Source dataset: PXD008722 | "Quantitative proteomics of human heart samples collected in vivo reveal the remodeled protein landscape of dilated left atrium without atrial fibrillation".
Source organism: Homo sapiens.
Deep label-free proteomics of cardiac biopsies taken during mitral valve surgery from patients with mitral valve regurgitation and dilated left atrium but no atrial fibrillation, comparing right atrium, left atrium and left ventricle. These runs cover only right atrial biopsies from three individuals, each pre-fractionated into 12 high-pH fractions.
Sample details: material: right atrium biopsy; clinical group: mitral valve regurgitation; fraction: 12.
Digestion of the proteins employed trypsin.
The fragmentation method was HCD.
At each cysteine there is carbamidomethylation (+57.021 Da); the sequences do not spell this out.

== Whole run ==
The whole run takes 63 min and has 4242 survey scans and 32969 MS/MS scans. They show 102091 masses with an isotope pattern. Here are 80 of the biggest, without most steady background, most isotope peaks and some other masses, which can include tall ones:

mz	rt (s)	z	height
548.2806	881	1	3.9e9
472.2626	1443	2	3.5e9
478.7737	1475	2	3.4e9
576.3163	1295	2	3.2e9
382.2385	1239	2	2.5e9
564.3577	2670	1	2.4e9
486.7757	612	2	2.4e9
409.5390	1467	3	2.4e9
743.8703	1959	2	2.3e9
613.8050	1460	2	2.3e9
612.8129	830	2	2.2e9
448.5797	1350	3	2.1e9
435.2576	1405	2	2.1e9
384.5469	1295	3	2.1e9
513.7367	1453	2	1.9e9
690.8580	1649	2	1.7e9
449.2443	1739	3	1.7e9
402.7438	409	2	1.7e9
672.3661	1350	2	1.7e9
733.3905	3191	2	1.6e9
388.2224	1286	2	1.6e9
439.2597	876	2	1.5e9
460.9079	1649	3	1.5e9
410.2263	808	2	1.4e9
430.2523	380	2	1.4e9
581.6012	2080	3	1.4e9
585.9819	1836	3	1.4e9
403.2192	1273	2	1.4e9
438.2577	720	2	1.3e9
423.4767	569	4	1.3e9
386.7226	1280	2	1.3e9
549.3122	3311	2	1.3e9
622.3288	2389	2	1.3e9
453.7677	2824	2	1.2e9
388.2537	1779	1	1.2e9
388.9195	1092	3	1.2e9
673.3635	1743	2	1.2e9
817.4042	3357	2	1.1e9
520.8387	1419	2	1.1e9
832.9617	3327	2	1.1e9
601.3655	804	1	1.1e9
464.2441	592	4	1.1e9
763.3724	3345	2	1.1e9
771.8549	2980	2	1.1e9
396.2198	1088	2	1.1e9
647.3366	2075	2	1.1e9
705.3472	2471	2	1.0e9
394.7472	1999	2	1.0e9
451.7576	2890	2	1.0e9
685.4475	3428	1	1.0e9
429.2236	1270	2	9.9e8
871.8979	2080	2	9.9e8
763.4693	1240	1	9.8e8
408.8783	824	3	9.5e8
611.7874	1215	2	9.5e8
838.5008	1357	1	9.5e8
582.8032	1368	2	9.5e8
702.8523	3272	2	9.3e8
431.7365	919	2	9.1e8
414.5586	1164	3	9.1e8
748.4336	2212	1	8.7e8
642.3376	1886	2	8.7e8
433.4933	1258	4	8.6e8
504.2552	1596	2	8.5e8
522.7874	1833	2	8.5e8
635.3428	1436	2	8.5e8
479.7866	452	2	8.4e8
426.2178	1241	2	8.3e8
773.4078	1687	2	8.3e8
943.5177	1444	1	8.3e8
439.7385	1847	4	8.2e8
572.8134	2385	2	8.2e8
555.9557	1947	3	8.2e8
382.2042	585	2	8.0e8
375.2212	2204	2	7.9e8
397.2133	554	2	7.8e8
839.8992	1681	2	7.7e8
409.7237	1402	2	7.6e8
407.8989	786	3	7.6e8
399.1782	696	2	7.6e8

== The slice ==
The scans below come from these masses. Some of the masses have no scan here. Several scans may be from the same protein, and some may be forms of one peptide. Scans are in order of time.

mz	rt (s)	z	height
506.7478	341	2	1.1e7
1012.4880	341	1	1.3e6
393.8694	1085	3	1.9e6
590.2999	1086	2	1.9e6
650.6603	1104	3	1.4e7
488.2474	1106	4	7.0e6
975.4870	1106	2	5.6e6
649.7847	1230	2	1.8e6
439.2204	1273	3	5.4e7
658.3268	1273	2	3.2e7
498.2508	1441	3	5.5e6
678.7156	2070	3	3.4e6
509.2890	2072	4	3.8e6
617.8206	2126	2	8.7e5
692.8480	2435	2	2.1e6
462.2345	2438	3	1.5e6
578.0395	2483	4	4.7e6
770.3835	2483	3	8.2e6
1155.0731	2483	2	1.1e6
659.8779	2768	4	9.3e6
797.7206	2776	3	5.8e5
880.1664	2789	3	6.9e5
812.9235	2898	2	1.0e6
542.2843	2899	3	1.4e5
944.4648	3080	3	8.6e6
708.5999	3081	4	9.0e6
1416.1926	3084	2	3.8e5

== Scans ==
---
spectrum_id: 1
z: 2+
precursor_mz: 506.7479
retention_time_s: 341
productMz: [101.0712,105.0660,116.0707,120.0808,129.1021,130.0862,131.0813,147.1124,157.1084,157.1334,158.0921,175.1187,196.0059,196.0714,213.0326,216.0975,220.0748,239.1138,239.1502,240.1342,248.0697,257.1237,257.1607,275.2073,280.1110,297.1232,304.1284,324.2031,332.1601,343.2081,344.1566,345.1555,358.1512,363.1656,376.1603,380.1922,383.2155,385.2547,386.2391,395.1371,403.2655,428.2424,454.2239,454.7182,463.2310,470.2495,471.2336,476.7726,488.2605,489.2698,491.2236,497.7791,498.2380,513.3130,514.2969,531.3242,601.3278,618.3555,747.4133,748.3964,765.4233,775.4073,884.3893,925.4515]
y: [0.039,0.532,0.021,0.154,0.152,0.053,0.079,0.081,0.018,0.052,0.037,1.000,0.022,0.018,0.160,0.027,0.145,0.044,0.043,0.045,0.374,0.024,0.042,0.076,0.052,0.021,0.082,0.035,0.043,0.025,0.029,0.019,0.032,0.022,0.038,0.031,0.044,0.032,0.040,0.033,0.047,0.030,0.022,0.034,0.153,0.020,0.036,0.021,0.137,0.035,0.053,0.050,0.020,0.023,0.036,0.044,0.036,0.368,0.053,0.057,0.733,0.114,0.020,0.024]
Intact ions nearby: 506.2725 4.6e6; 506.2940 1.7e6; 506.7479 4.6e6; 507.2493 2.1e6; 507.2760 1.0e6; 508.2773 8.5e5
Best match: SCFSQQKK
Posterior probability: 0.99
Also possible: n/a
Protein: Dystrobrevin alpha (DTNA, Q9Y4J8)
Peak identities:
  765.4233 y6
  248.0697 b2
  618.3555 y5
  120.0808 F immonium
  463.2310 y7^2
  129.1021 y1-18
  220.0748 a2
  147.1124 y1
  275.2073 y2
  748.3964 y6-17
  130.0862 y1-17
  491.2236 internal-FSQQ
  747.4133 y6-18
  403.2655 y3
  383.2155 y6^2
  531.3242 y4
  257.1607 internal-QK
  386.2391 y3-17
  101.0712 Q immonium
  514.2969 y4-17
  601.3278 y5-17
  454.7182 y7-17^2
  395.1371 b3
  385.2547 y3-18
  344.1566 internal-SQQ
  216.0975 internal-SQ
  925.4515 y7
  257.1237 internal-QQ
  513.3130 y4-18
  363.1656 internal-FSQ
  454.2239 y7-18^2
  498.2380 p-17^2
  345.1555 internal-FSQ-18

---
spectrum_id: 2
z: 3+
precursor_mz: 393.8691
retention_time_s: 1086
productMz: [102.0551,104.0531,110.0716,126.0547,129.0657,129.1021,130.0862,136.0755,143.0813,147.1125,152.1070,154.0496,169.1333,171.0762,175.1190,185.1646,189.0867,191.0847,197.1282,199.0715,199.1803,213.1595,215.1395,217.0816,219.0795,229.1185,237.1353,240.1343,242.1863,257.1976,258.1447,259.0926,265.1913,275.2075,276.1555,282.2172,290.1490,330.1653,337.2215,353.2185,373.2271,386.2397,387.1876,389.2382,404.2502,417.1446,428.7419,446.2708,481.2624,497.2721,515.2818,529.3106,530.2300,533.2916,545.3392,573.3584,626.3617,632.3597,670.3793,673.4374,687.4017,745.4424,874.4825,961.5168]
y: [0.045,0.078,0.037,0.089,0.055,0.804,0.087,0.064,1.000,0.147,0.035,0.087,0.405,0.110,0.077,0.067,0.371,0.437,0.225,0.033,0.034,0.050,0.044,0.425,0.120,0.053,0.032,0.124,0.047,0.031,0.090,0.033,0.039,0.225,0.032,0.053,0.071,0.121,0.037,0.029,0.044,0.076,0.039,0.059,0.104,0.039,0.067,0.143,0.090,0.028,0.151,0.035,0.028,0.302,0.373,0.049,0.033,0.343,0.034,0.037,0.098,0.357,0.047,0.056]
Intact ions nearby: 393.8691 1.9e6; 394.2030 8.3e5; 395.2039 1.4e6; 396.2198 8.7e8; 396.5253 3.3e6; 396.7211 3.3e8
Best match: SMSELVEEKK
Posterior probability: 0.99
Also possible: n/a
Protein: a variant or close relative of A-kinase anchor protein SPHKAP (SPHKAP, Q2M3C7)
Peak identities:
  129.1021 y1-18
  191.0847 a2
  745.4424 y6
  632.3597 y5
  533.2916 y4
  275.2075 y2
  515.2818 y4-18
  147.1125 y1
  330.1653 internal-SEL
  219.0795 b2
  404.2502 y3
  481.2624 y8^2
  258.1447 y4-18^2
  130.0862 y1-17
  104.0531 M immonium
  386.2397 y3-18
  428.7419 y7-18^2
  961.5168 y8
  874.4825 y7
  102.0551 E immonium
  373.2271 y6^2
  387.1876 internal-EEK
  417.1446 b4-18
  257.1976 y2-18
  530.2300 b5-18

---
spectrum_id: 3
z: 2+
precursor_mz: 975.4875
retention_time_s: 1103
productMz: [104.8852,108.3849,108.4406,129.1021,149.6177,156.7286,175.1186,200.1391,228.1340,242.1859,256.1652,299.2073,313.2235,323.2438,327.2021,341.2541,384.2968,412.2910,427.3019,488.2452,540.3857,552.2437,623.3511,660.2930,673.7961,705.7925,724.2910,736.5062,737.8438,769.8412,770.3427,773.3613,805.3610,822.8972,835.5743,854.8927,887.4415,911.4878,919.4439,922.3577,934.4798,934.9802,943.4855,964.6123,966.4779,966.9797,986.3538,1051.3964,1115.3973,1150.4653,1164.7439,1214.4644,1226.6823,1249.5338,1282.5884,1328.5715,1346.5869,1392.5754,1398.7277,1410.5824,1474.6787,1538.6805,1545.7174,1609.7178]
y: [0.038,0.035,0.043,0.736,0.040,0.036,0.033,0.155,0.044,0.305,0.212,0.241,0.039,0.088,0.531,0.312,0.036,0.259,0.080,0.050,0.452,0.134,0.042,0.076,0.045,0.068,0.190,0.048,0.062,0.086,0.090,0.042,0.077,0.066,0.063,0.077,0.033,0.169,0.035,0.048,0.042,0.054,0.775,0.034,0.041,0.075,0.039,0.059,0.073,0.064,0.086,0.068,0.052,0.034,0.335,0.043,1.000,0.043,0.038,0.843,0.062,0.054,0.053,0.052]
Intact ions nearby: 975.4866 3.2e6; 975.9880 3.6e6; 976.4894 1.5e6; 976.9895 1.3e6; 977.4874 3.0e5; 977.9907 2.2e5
Best match: IKVAKPVVEM(ox)DGDEM(ox)TR
Posterior probability: 0.99
Also possible: n/a
Protein: Isocitrate dehydrogenase [NADP], mitochondrial (IDH2, P48735)
Peak identities:
  1346.5869 y12-64
  1410.5824 y12
  943.4855 p-64^2
  540.3857 b5
  341.2541 b3
  242.1859 b2
  412.2910 b4
  299.2073 internal-KVA
  724.2910 y6
  552.2437 y4
  770.3427 y13^2 13C
  323.2438 b3-18
  769.8412 y13^2
  427.3019 internal-KVAK
  805.3610 y14^2
  854.8927 y15^2
  660.2930 y6-64
  966.9797 p-17^2
  1115.3973 y9
  705.7925 y12^2
  1214.4644 y10
  822.8972 y15-64^2
  1150.4653 y10-64
  835.5743 b8
  1474.6787 y13-64
  737.8438 y13-64^2
  1051.3964 y9-64
  1538.6805 y13
  1545.7174 y14-64
  1609.7178 y14
  1226.6823 b11
  488.2452 y4-64
  736.5062 b7
  922.3577 y8-64
  673.7961 y12-64^2
  1392.5754 y12-18
  773.3613 y14-64^2
  966.4779 p-18^2
  986.3538 y8
  1398.7277 b13
  384.2968 a4
  1249.5338 y11-64
  964.6123 b9
  175.1186 y1

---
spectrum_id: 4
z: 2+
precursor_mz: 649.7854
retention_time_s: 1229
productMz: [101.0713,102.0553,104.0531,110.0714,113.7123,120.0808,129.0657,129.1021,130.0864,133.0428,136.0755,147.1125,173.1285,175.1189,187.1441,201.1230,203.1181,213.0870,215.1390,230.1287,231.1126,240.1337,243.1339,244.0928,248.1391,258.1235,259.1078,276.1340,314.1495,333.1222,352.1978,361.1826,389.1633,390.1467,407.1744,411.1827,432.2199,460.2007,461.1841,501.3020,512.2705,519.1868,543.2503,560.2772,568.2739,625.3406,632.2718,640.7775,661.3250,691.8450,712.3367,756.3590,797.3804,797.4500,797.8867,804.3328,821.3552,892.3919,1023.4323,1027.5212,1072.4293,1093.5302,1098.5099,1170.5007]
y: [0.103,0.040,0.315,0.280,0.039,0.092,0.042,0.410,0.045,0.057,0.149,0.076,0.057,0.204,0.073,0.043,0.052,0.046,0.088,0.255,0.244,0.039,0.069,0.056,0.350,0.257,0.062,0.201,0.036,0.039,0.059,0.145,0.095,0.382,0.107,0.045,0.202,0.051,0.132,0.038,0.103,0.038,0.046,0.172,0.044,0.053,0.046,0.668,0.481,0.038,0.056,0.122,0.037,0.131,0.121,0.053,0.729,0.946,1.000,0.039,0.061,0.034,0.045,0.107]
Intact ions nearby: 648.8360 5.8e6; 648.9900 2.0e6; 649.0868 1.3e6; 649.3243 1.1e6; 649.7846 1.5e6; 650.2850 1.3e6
Best match: QFMACTQAGER
Posterior probability: 0.99
Also possible: n/a
Protein: DCN1-like protein 2 (DCUN1D2, Q6PH85)
Peak identities:
  1023.4323 y9
  892.3919 y8
  821.3552 y7
  640.7775 p-18^2
  661.3250 y6
  390.1467 b3-17
  248.1391 a2
  104.0531 M immonium
  258.1235 b2-18
  175.1189 y1
  432.2199 y4
  276.1340 b2
  560.2772 y5
  361.1826 y3
  461.1841 b4-17
  407.1744 b3
  1170.5007 y10
  101.0713 a1
  389.1633 b3-18
  120.0808 F immonium
  259.1078 b2-17
  133.0428 C(cam) immonium
  804.3328 y7-17
  460.2007 b4-18
  543.2503 y5-17
  411.1827 y7^2
  129.0657 internal-AG
  102.0553 E immonium
  333.1222 internal-ACT

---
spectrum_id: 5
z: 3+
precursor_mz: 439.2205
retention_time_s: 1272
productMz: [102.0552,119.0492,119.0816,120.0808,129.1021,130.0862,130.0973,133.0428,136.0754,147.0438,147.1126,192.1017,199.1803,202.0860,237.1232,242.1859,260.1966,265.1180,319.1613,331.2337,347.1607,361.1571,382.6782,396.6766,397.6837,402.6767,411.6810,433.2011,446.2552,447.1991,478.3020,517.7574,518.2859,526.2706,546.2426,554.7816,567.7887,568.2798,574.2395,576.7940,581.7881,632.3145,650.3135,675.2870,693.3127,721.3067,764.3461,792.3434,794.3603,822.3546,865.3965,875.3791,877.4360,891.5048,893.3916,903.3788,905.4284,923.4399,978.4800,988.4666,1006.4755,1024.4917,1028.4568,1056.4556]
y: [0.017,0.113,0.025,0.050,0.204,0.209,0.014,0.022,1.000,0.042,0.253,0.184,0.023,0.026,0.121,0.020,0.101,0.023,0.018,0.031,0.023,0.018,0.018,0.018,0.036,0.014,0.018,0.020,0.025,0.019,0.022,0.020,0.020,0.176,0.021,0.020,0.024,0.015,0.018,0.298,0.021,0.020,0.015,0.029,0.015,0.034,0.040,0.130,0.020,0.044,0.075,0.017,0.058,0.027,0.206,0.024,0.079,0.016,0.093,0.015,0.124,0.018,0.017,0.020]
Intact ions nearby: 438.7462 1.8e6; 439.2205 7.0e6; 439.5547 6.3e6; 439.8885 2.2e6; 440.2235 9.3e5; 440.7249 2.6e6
Best match: YTCQREFALK
Posterior probability: 0.99
Also possible: n/a
Protein: Citrate synthase, mitochondrial (CS, O75390)
Peak identities:
  136.0754 Y immonium
  576.7940 y9^2
  147.1126 y1
  130.0862 y1-17
  129.1021 y1-18
  526.2706 y8^2
  237.1232 a2
  260.1966 y2
  120.0808 F immonium
  331.2337 y3
  891.5048 y7
  446.2552 y7^2
  567.7887 y9-18^2
  265.1180 b2
  133.0428 C(cam) immonium
  478.3020 y4
  546.2426 internal-TCQR
  242.1859 y2-18
  517.7574 y8-17^2
  1056.4556 b8
  574.2395 internal-CQRE
  102.0552 E immonium
  1028.4568 a8
  568.2798 y9-17^2

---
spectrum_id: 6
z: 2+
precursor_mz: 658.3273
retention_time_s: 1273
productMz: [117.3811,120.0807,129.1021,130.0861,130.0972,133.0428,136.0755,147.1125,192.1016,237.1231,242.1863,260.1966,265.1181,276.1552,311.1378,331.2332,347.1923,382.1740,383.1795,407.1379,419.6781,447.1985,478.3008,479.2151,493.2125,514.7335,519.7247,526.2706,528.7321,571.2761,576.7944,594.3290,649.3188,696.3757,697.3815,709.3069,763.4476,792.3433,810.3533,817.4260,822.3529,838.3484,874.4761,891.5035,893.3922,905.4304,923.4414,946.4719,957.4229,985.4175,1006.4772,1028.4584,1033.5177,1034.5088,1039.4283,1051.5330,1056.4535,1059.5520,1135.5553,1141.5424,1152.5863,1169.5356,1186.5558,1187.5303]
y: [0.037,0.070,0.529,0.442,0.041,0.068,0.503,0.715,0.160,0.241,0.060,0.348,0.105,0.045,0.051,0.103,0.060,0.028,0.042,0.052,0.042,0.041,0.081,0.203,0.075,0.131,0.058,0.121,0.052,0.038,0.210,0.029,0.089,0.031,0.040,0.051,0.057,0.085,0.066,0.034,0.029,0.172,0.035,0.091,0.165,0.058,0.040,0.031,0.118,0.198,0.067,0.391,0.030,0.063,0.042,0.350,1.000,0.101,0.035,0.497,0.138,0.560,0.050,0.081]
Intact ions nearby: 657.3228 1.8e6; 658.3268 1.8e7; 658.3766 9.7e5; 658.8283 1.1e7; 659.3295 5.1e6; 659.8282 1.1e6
The same neutral mass as scan 5, at another charge and at about the same time. Recurring here: that scan's b8, y1, y2, y3, y4, y7, y8^2 and y9^2.
Best match: YTCQREFALK
Posterior probability: 0.99
Also possible: n/a
Protein: Citrate synthase, mitochondrial (CS, O75390)
Peak identities:
  1056.4535 b8
  147.1125 y1
  1169.5356 b9
  129.1021 y1-18
  136.0755 Y immonium
  1141.5424 a9
  130.0861 y1-17
  1028.4584 a8
  1051.5330 y8
  260.1966 y2
  237.1231 a2
  576.7944 y9^2
  985.4175 b7
  838.3484 b6
  1152.5863 y9
  526.2706 y8^2
  957.4229 a7
  265.1181 b2
  331.2332 y3
  891.5035 y7
  649.3188 p-18^2
  478.3008 y4
  493.2125 b7^2
  120.0807 F immonium
  133.0428 C(cam) immonium
  810.3533 a6
  1034.5088 y8-17
  242.1863 y2-18
  519.7247 b8-18^2
  763.4476 y6
  528.7321 b8^2
  407.1379 b3-18
  709.3069 b5
  419.6781 b6^2
  1039.4283 b8-17
  1135.5553 y9-17
  874.4761 y7-17
  1033.5177 y8-18

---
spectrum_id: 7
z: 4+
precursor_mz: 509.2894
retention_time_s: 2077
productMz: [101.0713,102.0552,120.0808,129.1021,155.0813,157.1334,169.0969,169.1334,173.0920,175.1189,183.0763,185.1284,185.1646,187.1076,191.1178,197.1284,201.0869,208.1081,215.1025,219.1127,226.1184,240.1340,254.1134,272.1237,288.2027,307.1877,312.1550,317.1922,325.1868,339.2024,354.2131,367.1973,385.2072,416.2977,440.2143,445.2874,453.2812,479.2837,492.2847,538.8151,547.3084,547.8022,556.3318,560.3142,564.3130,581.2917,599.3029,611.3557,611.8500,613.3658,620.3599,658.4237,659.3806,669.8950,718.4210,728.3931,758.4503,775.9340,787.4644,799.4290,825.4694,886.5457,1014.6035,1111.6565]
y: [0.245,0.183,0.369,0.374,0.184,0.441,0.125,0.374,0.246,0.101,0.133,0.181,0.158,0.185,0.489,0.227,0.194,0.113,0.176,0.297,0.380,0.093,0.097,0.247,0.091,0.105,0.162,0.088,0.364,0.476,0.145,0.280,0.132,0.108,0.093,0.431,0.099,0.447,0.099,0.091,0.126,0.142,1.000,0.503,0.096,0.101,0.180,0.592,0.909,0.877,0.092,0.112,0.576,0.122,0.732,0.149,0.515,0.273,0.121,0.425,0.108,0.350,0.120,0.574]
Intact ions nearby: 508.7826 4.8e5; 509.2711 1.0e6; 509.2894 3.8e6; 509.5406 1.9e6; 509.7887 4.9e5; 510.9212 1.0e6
Best match: EAAIVDPVQPQKVVDAARK
Posterior probability: 0.99
Also possible: n/a
Protein: Hydroxyacylglutathione hydrolase, mitochondrial (HAGH, Q16775)
Peak identities:
  556.3318 y10^2
  611.8500 y11-17^2
  718.4210 y13^2
  611.3557 y11-18^2
  659.3806 y6
  1111.6565 y10
  758.4503 y7
  560.3142 y5
  479.2837 y13^3
  157.1334 internal-AI-28
  445.2874 y4
  226.1184 internal-QP
  129.1021 y1-18
  169.1334 internal-PV-28
  325.1868 internal-PVQ
  886.5457 y8
  367.1973 b4-18
  775.9340 y14^2
  272.1237 b3
  173.0920 a2
  101.0713 Q immonium
  197.1284 internal-PV
  201.0869 b2
  187.1076 internal-VD-28
  102.0552 a1
  185.1284 internal-AI
  599.3029 b6
  215.1025 internal-VD
  312.1550 internal-VDP
  354.2131 internal-PQK
  183.0763 b2-18
  385.2072 b4
  669.8950 y12^2
  1014.6035 y9
  825.4694 y15^2
  581.2917 b6-18
  453.2812 internal-PQKV
  254.1134 b3-18
  440.2143 internal-DPVQ
  620.3599 y11^2

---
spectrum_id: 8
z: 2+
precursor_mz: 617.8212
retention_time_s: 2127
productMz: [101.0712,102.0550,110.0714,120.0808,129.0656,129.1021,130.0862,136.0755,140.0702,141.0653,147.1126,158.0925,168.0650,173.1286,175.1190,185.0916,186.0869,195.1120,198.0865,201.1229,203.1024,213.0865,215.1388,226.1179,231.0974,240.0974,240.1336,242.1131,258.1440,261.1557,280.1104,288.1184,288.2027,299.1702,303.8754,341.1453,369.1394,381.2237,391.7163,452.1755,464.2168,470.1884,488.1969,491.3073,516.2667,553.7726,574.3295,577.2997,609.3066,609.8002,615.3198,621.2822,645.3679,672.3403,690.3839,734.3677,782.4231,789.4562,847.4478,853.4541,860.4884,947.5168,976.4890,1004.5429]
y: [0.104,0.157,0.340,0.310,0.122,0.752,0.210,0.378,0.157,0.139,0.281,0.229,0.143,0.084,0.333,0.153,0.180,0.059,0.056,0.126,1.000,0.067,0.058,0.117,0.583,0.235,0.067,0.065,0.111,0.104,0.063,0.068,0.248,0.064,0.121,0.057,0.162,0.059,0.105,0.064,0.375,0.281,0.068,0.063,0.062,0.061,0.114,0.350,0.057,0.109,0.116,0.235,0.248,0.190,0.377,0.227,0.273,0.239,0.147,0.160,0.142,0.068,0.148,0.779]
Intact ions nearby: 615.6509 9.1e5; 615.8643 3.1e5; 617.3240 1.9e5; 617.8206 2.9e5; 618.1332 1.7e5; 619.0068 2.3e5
Best match: TEGSAVILGMEK
Posterior probability: 0.99
Also possible: n/a
Protein: Very large A-kinase anchor protein (CRYBG3, Q68DQ2)
Peak identities:
  203.1024 a2
  1004.5429 y10
  129.1021 y1-18
  231.0974 b2
  690.3839 y6
  464.2168 y4
  577.2997 y5
  147.1126 y1
  789.4562 y7
  130.0862 y1-17
  102.0550 E immonium
  860.4884 y8
  258.1440 y2-18
  947.5168 y9
  288.1184 b3
  213.0865 b2-18
  609.3066 p-17^2

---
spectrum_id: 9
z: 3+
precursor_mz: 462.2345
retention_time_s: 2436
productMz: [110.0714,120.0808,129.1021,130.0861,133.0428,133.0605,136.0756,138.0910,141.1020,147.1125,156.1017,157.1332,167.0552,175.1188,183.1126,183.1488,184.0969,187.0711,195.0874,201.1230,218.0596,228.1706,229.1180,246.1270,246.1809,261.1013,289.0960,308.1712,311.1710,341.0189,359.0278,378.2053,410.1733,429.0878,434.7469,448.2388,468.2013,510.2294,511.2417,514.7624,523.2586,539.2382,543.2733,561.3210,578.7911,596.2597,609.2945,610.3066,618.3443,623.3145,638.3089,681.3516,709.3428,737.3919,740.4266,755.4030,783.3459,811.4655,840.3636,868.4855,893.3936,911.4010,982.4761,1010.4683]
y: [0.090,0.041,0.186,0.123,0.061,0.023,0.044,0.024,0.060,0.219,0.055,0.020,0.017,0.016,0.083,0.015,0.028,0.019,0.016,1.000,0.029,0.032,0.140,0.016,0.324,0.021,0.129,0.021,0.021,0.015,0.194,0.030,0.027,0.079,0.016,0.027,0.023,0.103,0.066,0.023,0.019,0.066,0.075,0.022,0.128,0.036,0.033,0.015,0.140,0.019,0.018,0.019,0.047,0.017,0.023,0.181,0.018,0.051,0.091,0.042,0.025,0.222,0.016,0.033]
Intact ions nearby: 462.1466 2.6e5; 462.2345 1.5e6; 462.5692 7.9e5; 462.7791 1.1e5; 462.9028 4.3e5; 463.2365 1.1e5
Best match: DLAGCIHGLSN(deam)VK
Posterior probability: 0.99
Also possible: n/a
Protein: Isocitrate dehydrogenase [NADP], mitochondrial (IDH2, P48735)
Peak identities:
  201.1230 a2
  246.1809 y2
  147.1125 y1
  129.1021 y1-18
  755.4030 y7
  618.3443 y6
  229.1180 b2
  289.0960 internal-AGC
  578.7911 y11^2
  130.0861 y1-17
  110.0714 H immonium
  543.2733 y10^2
  133.0428 C(cam) immonium
  868.4855 y8
  228.1706 y2-18
  378.2053 y7^2
  218.0596 internal-GC
  448.2388 y4
  468.2013 internal-GCIH
  514.7624 y9^2
  561.3210 y5
  308.1712 internal-IHG
  737.3919 y7-18
  434.7469 y8^2
  195.0874 internal-HG

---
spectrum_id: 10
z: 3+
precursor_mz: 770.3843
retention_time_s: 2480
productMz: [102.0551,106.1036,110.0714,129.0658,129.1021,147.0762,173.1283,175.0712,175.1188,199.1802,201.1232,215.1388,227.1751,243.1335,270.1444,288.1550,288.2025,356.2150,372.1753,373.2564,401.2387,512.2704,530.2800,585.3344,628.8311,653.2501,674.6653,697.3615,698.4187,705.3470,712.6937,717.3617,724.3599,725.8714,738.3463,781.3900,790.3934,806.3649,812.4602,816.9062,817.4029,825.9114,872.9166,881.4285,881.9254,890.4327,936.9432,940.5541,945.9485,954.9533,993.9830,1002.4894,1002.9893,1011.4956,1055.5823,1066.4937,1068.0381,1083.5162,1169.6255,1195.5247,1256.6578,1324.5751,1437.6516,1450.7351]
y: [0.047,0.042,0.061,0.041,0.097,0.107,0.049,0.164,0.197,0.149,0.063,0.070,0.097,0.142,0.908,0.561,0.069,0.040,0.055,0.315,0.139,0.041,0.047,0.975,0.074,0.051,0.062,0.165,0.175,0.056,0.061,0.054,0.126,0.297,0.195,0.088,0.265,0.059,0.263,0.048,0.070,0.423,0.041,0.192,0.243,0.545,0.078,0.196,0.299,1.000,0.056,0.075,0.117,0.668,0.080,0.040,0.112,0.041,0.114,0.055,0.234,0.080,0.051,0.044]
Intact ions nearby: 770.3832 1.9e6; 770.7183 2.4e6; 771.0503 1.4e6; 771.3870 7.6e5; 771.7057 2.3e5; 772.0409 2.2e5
Best match: SSLLEEAEGHSNDKNIPDVVR
Posterior probability: 0.99
Also possible: n/a
Protein: A-kinase anchor protein SPHKAP (SPHKAP, Q2M3C7)
Peak identities:
  954.9533 y17^2
  585.3344 y5
  270.1444 b3-18
  1011.4956 y18^2
  288.1550 b3
  890.4327 y16^2
  825.9114 y15^2
  373.2564 y3
  945.9485 y17-18^2
  725.8714 y13^2
  790.3934 y14^2
  812.4602 y7
  881.9254 y16-17^2
  1256.6578 y11
  175.1188 y1
  940.5541 y8
  881.4285 y16-18^2
  698.4187 y6
  697.3615 y12^2
  175.0712 b2
  199.1802 internal-LL-28
  243.1335 internal-LE
  401.2387 b4
  1002.9893 y18-17^2
  1169.6255 y10
  1068.0381 y19^2
  147.0762 a2
  227.1751 internal-LL
  781.3900 y14-18^2
  1055.5823 y9
  1002.4894 y18-18^2
  628.8311 y11^2
  215.1388 internal-LE-28
  817.4029 y15-17^2
  201.1232 internal-SL
  674.6653 y18^3
  110.0714 H immonium
  806.3649 b15^2
  372.1753 internal-LEE
  717.3617 y13-17^2
  173.1283 internal-SL-28
  816.9062 y15-18^2
  102.0551 E immonium
  530.2800 b5
  1450.7351 y13
  512.2704 b5-18
  356.2150 internal-LLE

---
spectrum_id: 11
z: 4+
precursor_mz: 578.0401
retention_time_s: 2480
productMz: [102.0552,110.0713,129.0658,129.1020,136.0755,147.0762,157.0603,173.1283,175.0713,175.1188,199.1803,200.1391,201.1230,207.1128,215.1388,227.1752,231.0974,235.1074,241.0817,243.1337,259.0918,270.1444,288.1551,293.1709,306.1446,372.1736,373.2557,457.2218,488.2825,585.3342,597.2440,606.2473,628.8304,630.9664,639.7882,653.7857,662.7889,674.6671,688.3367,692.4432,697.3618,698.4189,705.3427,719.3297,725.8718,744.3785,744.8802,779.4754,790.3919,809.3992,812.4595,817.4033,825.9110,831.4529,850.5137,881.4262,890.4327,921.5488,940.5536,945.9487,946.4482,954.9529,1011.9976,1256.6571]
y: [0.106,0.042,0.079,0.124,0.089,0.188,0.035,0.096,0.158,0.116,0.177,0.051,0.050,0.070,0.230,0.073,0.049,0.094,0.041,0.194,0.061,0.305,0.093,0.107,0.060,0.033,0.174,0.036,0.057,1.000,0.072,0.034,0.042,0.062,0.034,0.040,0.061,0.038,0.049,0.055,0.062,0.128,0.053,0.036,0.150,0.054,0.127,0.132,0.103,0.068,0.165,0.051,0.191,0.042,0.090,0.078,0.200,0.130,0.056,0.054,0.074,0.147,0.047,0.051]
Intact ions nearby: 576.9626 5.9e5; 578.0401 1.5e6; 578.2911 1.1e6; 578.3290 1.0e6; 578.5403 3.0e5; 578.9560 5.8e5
The same neutral mass as scan 10, in a different charge state and at about the same time. Recurring here: scan 10's y11^2, y12^2, y13^2, y14^2, y15^2, y16^2, y17^2 and y18^3.
Best match: SSLLEEAEGHSNDKNIPDVVR
Posterior probability: 0.99
Also possible: n/a
Protein: A-kinase anchor protein SPHKAP (SPHKAP, Q2M3C7)
Peak identities:
  585.3342 y5
  270.1444 b3-18
  215.1388 internal-LE-28
  890.4327 y16^2
  243.1337 internal-LE
  825.9110 y15^2
  147.0762 a2
  199.1803 internal-LL-28
  373.2557 y3
  812.4595 y7
  175.0713 b2
  725.8718 y13^2
  954.9529 y17^2
  698.4189 y6
  175.1188 y1
  293.1709 y5^2
  102.0552 E immonium
  790.3919 y14^2
  173.1283 internal-SL-28
  288.1551 b3
  881.4262 y16-18^2
  946.4482 y17-17^2
  227.1752 internal-LL
  697.3618 y12^2
  259.0918 internal-EE
  488.2825 y4
  940.5536 y8
  945.9487 y17-18^2
  1256.6571 y11
  817.4033 y15-17^2
  201.1230 internal-SL
  231.0974 internal-EE-28
  628.8304 y11^2
  110.0713 H immonium
  241.0817 internal-EE-18
  674.6671 y18^3
  157.0603 b2-18
  372.1736 internal-LEE

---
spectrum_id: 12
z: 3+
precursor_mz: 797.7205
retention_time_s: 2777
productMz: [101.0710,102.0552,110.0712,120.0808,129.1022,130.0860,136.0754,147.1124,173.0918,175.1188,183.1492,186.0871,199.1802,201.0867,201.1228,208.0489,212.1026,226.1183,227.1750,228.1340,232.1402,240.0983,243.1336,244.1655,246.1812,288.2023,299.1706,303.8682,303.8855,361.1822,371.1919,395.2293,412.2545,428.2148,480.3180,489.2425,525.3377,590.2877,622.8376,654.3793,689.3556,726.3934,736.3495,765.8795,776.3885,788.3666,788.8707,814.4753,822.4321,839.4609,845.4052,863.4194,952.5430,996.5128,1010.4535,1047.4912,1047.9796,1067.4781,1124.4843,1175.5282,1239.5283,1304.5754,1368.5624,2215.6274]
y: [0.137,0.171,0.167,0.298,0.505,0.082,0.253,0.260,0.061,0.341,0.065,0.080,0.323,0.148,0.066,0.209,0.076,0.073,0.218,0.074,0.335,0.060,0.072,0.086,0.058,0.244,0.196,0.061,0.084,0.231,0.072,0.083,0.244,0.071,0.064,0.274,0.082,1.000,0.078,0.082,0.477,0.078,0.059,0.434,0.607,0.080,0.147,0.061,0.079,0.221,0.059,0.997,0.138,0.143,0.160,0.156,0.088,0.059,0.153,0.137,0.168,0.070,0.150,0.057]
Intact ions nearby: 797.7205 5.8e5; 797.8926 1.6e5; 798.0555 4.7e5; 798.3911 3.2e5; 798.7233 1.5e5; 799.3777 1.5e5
Best match: ILANLEQGLAEDGGM(ox)SSVTQEGR
Posterior probability: 0.99
Also possible: n/a
Protein: Trafficking protein particle complex subunit 12 (TRAPPC12, Q8WVT3)
Peak identities:
  590.2877 y5
  863.4194 y8
  776.3885 y7
  689.3556 y6
  175.1188 y1
  232.1402 y2
  199.1802 a2
  489.2425 y4
  412.2545 b4
  361.1822 y3
  839.4609 b8
  227.1750 b2
  299.1706 internal-LAN
  102.0552 E immonium
  1239.5283 y12
  1010.4535 y9
  1368.5624 y13
  201.0867 internal-AE
  952.5430 b9
  101.0710 Q immonium
  1175.5282 y12-64
  395.2293 b4-17
  654.3793 b6
  525.3377 b5
  186.0871 internal-AN
  822.4321 b8-17
  228.1340 internal-NL
  243.1336 internal-LE
  371.1919 internal-LEQ
  428.2148 internal-ANLE
  1304.5754 y13-64
  201.1228 internal-VT
  173.0918 internal-AE-28
  845.4052 y8-18
  1067.4781 y10

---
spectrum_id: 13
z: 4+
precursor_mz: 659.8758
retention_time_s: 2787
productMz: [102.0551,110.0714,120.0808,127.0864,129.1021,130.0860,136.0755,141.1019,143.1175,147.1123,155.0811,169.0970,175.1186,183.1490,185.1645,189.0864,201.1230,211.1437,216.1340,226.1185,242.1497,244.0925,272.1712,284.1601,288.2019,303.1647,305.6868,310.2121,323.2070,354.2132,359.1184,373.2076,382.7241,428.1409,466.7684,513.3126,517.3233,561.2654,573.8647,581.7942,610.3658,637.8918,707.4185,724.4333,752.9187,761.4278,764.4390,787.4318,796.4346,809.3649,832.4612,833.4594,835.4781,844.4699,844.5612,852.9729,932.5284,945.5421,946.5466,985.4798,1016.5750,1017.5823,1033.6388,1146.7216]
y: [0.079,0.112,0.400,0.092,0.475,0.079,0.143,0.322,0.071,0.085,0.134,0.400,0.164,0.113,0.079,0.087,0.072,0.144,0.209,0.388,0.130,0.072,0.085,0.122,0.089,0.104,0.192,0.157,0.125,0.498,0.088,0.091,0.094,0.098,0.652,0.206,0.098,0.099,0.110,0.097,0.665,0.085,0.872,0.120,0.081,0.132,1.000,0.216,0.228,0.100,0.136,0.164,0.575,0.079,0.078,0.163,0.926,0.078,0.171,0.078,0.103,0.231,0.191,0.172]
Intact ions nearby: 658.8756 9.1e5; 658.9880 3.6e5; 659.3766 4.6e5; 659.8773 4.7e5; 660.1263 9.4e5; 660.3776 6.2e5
Best match: SKSPPKVPIVIQDDSLPAGPPPQIR
Posterior probability: 0.99
Also possible: n/a
Protein: SUZ RNA-binding domain-containing (SZRD1, Q7Z422)
Peak identities:
  764.4390 y7
  932.5284 y9
  707.4185 y6
  610.3658 y5
  466.7684 y9^2
  835.4781 y8
  354.2132 y6^2
  169.0970 internal-PA
  226.1185 internal-PQ
  141.1019 internal-PA-28
  796.4346 b15^2
  787.4318 b15-18^2
  216.1340 b2
  513.3126 y4
  305.6868 y5^2
  1033.6388 b10
  1146.7216 b11
  175.1186 y1
  852.9729 b16^2
  310.2121 internal-VPI
  211.1437 internal-PI
  155.0811 internal-GP
  242.1497 b7^3
  323.2070 internal-PPK
  724.4333 b7
  183.1490 internal-PI-28
  573.8647 b11^2
  303.1647 b3
  517.3233 b10^2
  382.7241 y7^2
  127.0864 internal-GP-28
  288.2019 y2
  359.1184 internal-QDD
  637.8918 b12^2
  752.9187 b14^2
  844.4699 b16-17^2
  244.0925 internal-QD
  201.1230 internal-SL

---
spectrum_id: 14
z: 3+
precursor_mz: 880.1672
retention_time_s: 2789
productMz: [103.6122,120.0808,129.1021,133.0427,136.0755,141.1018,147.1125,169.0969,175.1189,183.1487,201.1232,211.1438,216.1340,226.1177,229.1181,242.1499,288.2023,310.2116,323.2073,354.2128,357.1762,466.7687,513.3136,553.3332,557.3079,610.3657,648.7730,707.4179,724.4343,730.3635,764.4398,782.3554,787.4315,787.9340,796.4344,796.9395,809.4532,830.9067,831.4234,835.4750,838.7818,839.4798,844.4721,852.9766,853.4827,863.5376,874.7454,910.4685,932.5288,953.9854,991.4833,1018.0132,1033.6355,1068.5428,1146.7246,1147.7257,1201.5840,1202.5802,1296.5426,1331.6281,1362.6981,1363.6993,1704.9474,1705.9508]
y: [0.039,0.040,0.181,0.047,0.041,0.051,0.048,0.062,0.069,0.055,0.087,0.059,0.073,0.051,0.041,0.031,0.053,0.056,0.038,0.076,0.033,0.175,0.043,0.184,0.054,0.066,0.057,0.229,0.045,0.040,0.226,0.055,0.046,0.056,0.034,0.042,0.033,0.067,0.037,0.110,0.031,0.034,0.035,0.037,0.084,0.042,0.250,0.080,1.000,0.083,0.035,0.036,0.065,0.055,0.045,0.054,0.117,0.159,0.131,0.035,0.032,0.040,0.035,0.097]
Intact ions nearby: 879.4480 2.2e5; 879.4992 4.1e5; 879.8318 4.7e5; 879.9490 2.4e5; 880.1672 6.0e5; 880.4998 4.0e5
Best match: SKSPPKVPIVIQDDSLPAGPPPQIR as its M+2 isotope
Posterior probability: 0.99
Also possible: n/a
Protein: SUZ RNA-binding domain-containing (SZRD1, Q7Z422)
Peak identities:
  932.5288 y9
  707.4179 y6
  764.4398 y7
  466.7687 y9^2
  835.4750 y8
  1705.9508 b16 13C
  201.1232 internal-SL
  853.4827 b16^2 13C
  354.2128 y6^2
  216.1340 b2
  175.1189 y1
  610.3657 y5
  1033.6355 b10
  169.0969 internal-PA
  211.1438 internal-PI
  310.2116 internal-VPI
  787.9340 b15-18^2 13C
  183.1487 internal-PI-28
  1147.7257 b11 13C
  288.2023 y2
  226.1177 internal-PQ
  141.1018 internal-PA-28
  787.4315 b15-18^2
  724.4343 b7
  1146.7246 b11
  513.3136 y4
  796.9395 b15^2 13C
  1363.6993 y13 13C
  323.2073 internal-PPK
  852.9766 b16^2
  1704.9474 b16
  844.4721 b16-17^2
  796.4344 b15^2
  357.1762 internal-IQD
  1362.6981 y13
  242.1499 internal-IQ

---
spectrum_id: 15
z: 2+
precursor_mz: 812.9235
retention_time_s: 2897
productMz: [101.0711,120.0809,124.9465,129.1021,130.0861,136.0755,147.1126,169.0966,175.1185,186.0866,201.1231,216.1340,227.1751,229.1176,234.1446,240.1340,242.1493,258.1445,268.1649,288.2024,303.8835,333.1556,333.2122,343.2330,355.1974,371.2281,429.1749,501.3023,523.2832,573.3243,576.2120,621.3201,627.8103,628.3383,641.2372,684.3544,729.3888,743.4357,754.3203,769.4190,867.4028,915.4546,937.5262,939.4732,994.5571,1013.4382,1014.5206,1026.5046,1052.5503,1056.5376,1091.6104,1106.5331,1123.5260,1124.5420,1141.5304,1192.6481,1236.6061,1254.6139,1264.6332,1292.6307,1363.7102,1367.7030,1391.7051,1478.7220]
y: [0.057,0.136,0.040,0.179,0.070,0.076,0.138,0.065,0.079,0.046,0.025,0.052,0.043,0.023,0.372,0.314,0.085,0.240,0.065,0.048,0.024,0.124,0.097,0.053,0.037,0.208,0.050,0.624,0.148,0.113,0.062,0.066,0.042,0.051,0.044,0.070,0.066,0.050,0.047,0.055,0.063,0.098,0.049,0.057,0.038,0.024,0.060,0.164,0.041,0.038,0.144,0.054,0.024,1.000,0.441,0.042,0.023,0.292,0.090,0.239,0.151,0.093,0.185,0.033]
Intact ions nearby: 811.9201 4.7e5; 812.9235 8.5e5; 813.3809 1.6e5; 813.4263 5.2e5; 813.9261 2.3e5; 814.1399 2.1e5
Best match: GSLLIDSSTIDPAVSK and a sodium ion in place of a proton (+21.982 Da), position not fixed by the fragments
Posterior probability: 0.90
Also possible: n/a
Protein: 3-hydroxyisobutyrate dehydrogenase, mitochondrial (HIBADH, P31937)
Peak identities:
  1124.5420 b11
  501.3023 y5
  1141.5304 y11
  234.1446 y2
  240.1340 b3-18
  1254.6139 y12
  258.1445 b3
  1292.6307 b13
  371.2281 b4
  1391.7051 b14
  129.1021 y1-18
  1026.5046 y10
  1363.7102 a14
  147.1126 y1
  333.2122 y3
  1367.7030 y13
  1264.6332 a13
  684.3544 y13^2
  130.0861 y1-17
  169.0966 internal-PA
  268.1649 internal-PAV
  939.4732 y9
  1106.5331 b11-18
  343.2330 a4
  216.1340 y2-18
  227.1751 internal-LL
  627.8103 y12^2
  355.1974 internal-PAVS
  1478.7220 b15
  201.1231 internal-SL
  1123.5260 y11-18
  1236.6061 y12-18
  229.1176 internal-ID

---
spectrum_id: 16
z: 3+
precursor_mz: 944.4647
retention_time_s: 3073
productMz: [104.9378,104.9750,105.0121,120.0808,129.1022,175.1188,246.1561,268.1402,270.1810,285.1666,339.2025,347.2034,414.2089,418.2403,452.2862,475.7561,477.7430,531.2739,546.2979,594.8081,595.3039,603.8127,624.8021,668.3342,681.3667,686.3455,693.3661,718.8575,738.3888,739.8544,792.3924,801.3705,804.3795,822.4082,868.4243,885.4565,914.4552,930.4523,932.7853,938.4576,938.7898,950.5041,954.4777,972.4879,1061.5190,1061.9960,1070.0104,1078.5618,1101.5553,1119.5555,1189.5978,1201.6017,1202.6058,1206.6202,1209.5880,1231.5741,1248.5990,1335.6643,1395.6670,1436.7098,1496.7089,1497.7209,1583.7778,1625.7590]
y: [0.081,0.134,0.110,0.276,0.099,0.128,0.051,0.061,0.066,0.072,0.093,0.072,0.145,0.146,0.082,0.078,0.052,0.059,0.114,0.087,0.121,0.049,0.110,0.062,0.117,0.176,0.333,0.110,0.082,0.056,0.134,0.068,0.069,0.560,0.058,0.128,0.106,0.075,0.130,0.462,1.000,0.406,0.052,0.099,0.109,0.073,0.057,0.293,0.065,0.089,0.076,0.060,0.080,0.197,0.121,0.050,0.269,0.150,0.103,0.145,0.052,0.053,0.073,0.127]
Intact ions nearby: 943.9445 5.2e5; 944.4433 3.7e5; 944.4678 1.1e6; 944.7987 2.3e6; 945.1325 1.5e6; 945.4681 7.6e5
Best match: QREPGLGFSFEFTEQQKEFQATAR
Posterior probability: 0.99
Also possible: n/a
Protein: Medium-chain specific acyl-CoA dehydrogenase, mitochondrial (ACADM, P11310)
Peak identities:
  938.7898 p-17^3
  822.4082 y7
  938.4576 p-18^3
  950.5041 y8
  693.3661 y6
  1078.5618 y9
  120.0808 F immonium
  1248.5990 b11
  1206.6202 y10
  1335.6643 y11
  418.2403 y4
  414.2089 b3
  1436.7098 y12
  792.3924 y13^2
  175.1188 y1
  885.4565 b8
  1625.7590 b14
  1209.5880 y21^2
  595.3039 y10-17^2
  681.3667 b6
  546.2979 y5
  624.8021 b11^2
  718.8575 y12^2
  1395.6670 b12
  972.4879 b9
  1119.5555 b10
  594.8081 y10-18^2
  738.3888 b7
  475.7561 y8^2
  1189.5978 y10-17
  930.4523 y15^2
  1583.7778 y13
  347.2034 y3
  285.1666 b2
  804.3795 b14-18^2
  1101.5553 b10-18
  668.3342 y11^2
  268.1402 b2-17
  531.2739 y9-17^2
  868.4243 b8-17
  1070.0104 b18^2
  739.8544 b13-18^2
  1497.7209 b13 13C
  1496.7089 b13
  477.7430 b9-18^2
  954.4777 b9-18
  246.1561 y2
  1231.5741 b11-17
  603.8127 y10^2

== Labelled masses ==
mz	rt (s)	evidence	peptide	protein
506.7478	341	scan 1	SCFSQQKK	DTNA
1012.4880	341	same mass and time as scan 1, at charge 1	SCFSQQKK	DTNA
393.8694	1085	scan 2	SMSELVEEKK	a variant or close relative of SPHKAP
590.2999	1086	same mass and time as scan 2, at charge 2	SMSELVEEKK	a variant or close relative of SPHKAP
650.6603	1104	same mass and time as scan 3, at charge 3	IKVAKPVVEM(ox)DGDEM(ox)TR	IDH2
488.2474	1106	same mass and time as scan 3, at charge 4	IKVAKPVVEM(ox)DGDEM(ox)TR	IDH2
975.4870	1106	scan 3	IKVAKPVVEM(ox)DGDEM(ox)TR	IDH2
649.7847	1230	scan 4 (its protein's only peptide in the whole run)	QFMACTQAGER	DCUN1D2 (rests on one peptide)
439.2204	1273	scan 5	YTCQREFALK	CS
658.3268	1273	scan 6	YTCQREFALK	CS
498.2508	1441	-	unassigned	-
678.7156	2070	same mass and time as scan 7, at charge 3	EAAIVDPVQPQKVVDAARK	HAGH
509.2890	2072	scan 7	EAAIVDPVQPQKVVDAARK	HAGH
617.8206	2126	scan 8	TEGSAVILGMEK	CRYBG3
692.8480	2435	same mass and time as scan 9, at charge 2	DLAGCIHGLSN(deam)VK	IDH2
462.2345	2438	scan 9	DLAGCIHGLSN(deam)VK	IDH2
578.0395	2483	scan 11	SSLLEEAEGHSNDKNIPDVVR	SPHKAP
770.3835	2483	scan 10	SSLLEEAEGHSNDKNIPDVVR	SPHKAP
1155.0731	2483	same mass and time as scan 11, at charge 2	SSLLEEAEGHSNDKNIPDVVR	SPHKAP
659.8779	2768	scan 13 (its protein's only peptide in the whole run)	SKSPPKVPIVIQDDSLPAGPPPQIR	SZRD1 (rests on one peptide)
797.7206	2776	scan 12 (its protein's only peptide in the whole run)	ILANLEQGLAEDGGM(ox)SSVTQEGR	TRAPPC12 (rests on one peptide)
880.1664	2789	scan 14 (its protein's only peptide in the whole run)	SKSPPKVPIVIQDDSLPAGPPPQIR as its M+2 isotope	SZRD1 (rests on one peptide)
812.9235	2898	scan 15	GSLLIDSSTIDPAVSK plus a sodium ion in place of a proton (+21.982 Da), site not determined	HIBADH
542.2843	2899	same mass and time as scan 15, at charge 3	GSLLIDSSTIDPAVSK, carrying a sodium ion in place of a proton (+21.982 Da) at an undetermined site	HIBADH
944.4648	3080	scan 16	QREPGLGFSFEFTEQQKEFQATAR	ACADM
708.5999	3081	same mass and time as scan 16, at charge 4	QREPGLGFSFEFTEQQKEFQATAR	ACADM
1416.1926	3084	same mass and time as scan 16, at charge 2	QREPGLGFSFEFTEQQKEFQATAR	ACADM

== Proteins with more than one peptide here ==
- Scans 2, 10 and 11: 2 peptides of A-kinase anchor protein SPHKAP (SPHKAP, Q2M3C7) or of its close relatives.
- Scans 3 and 9: 2 peptides of Isocitrate dehydrogenase [NADP], mitochondrial (IDH2, P48735). These scans cover residues 44-60 and 414-426 of its 452 residues.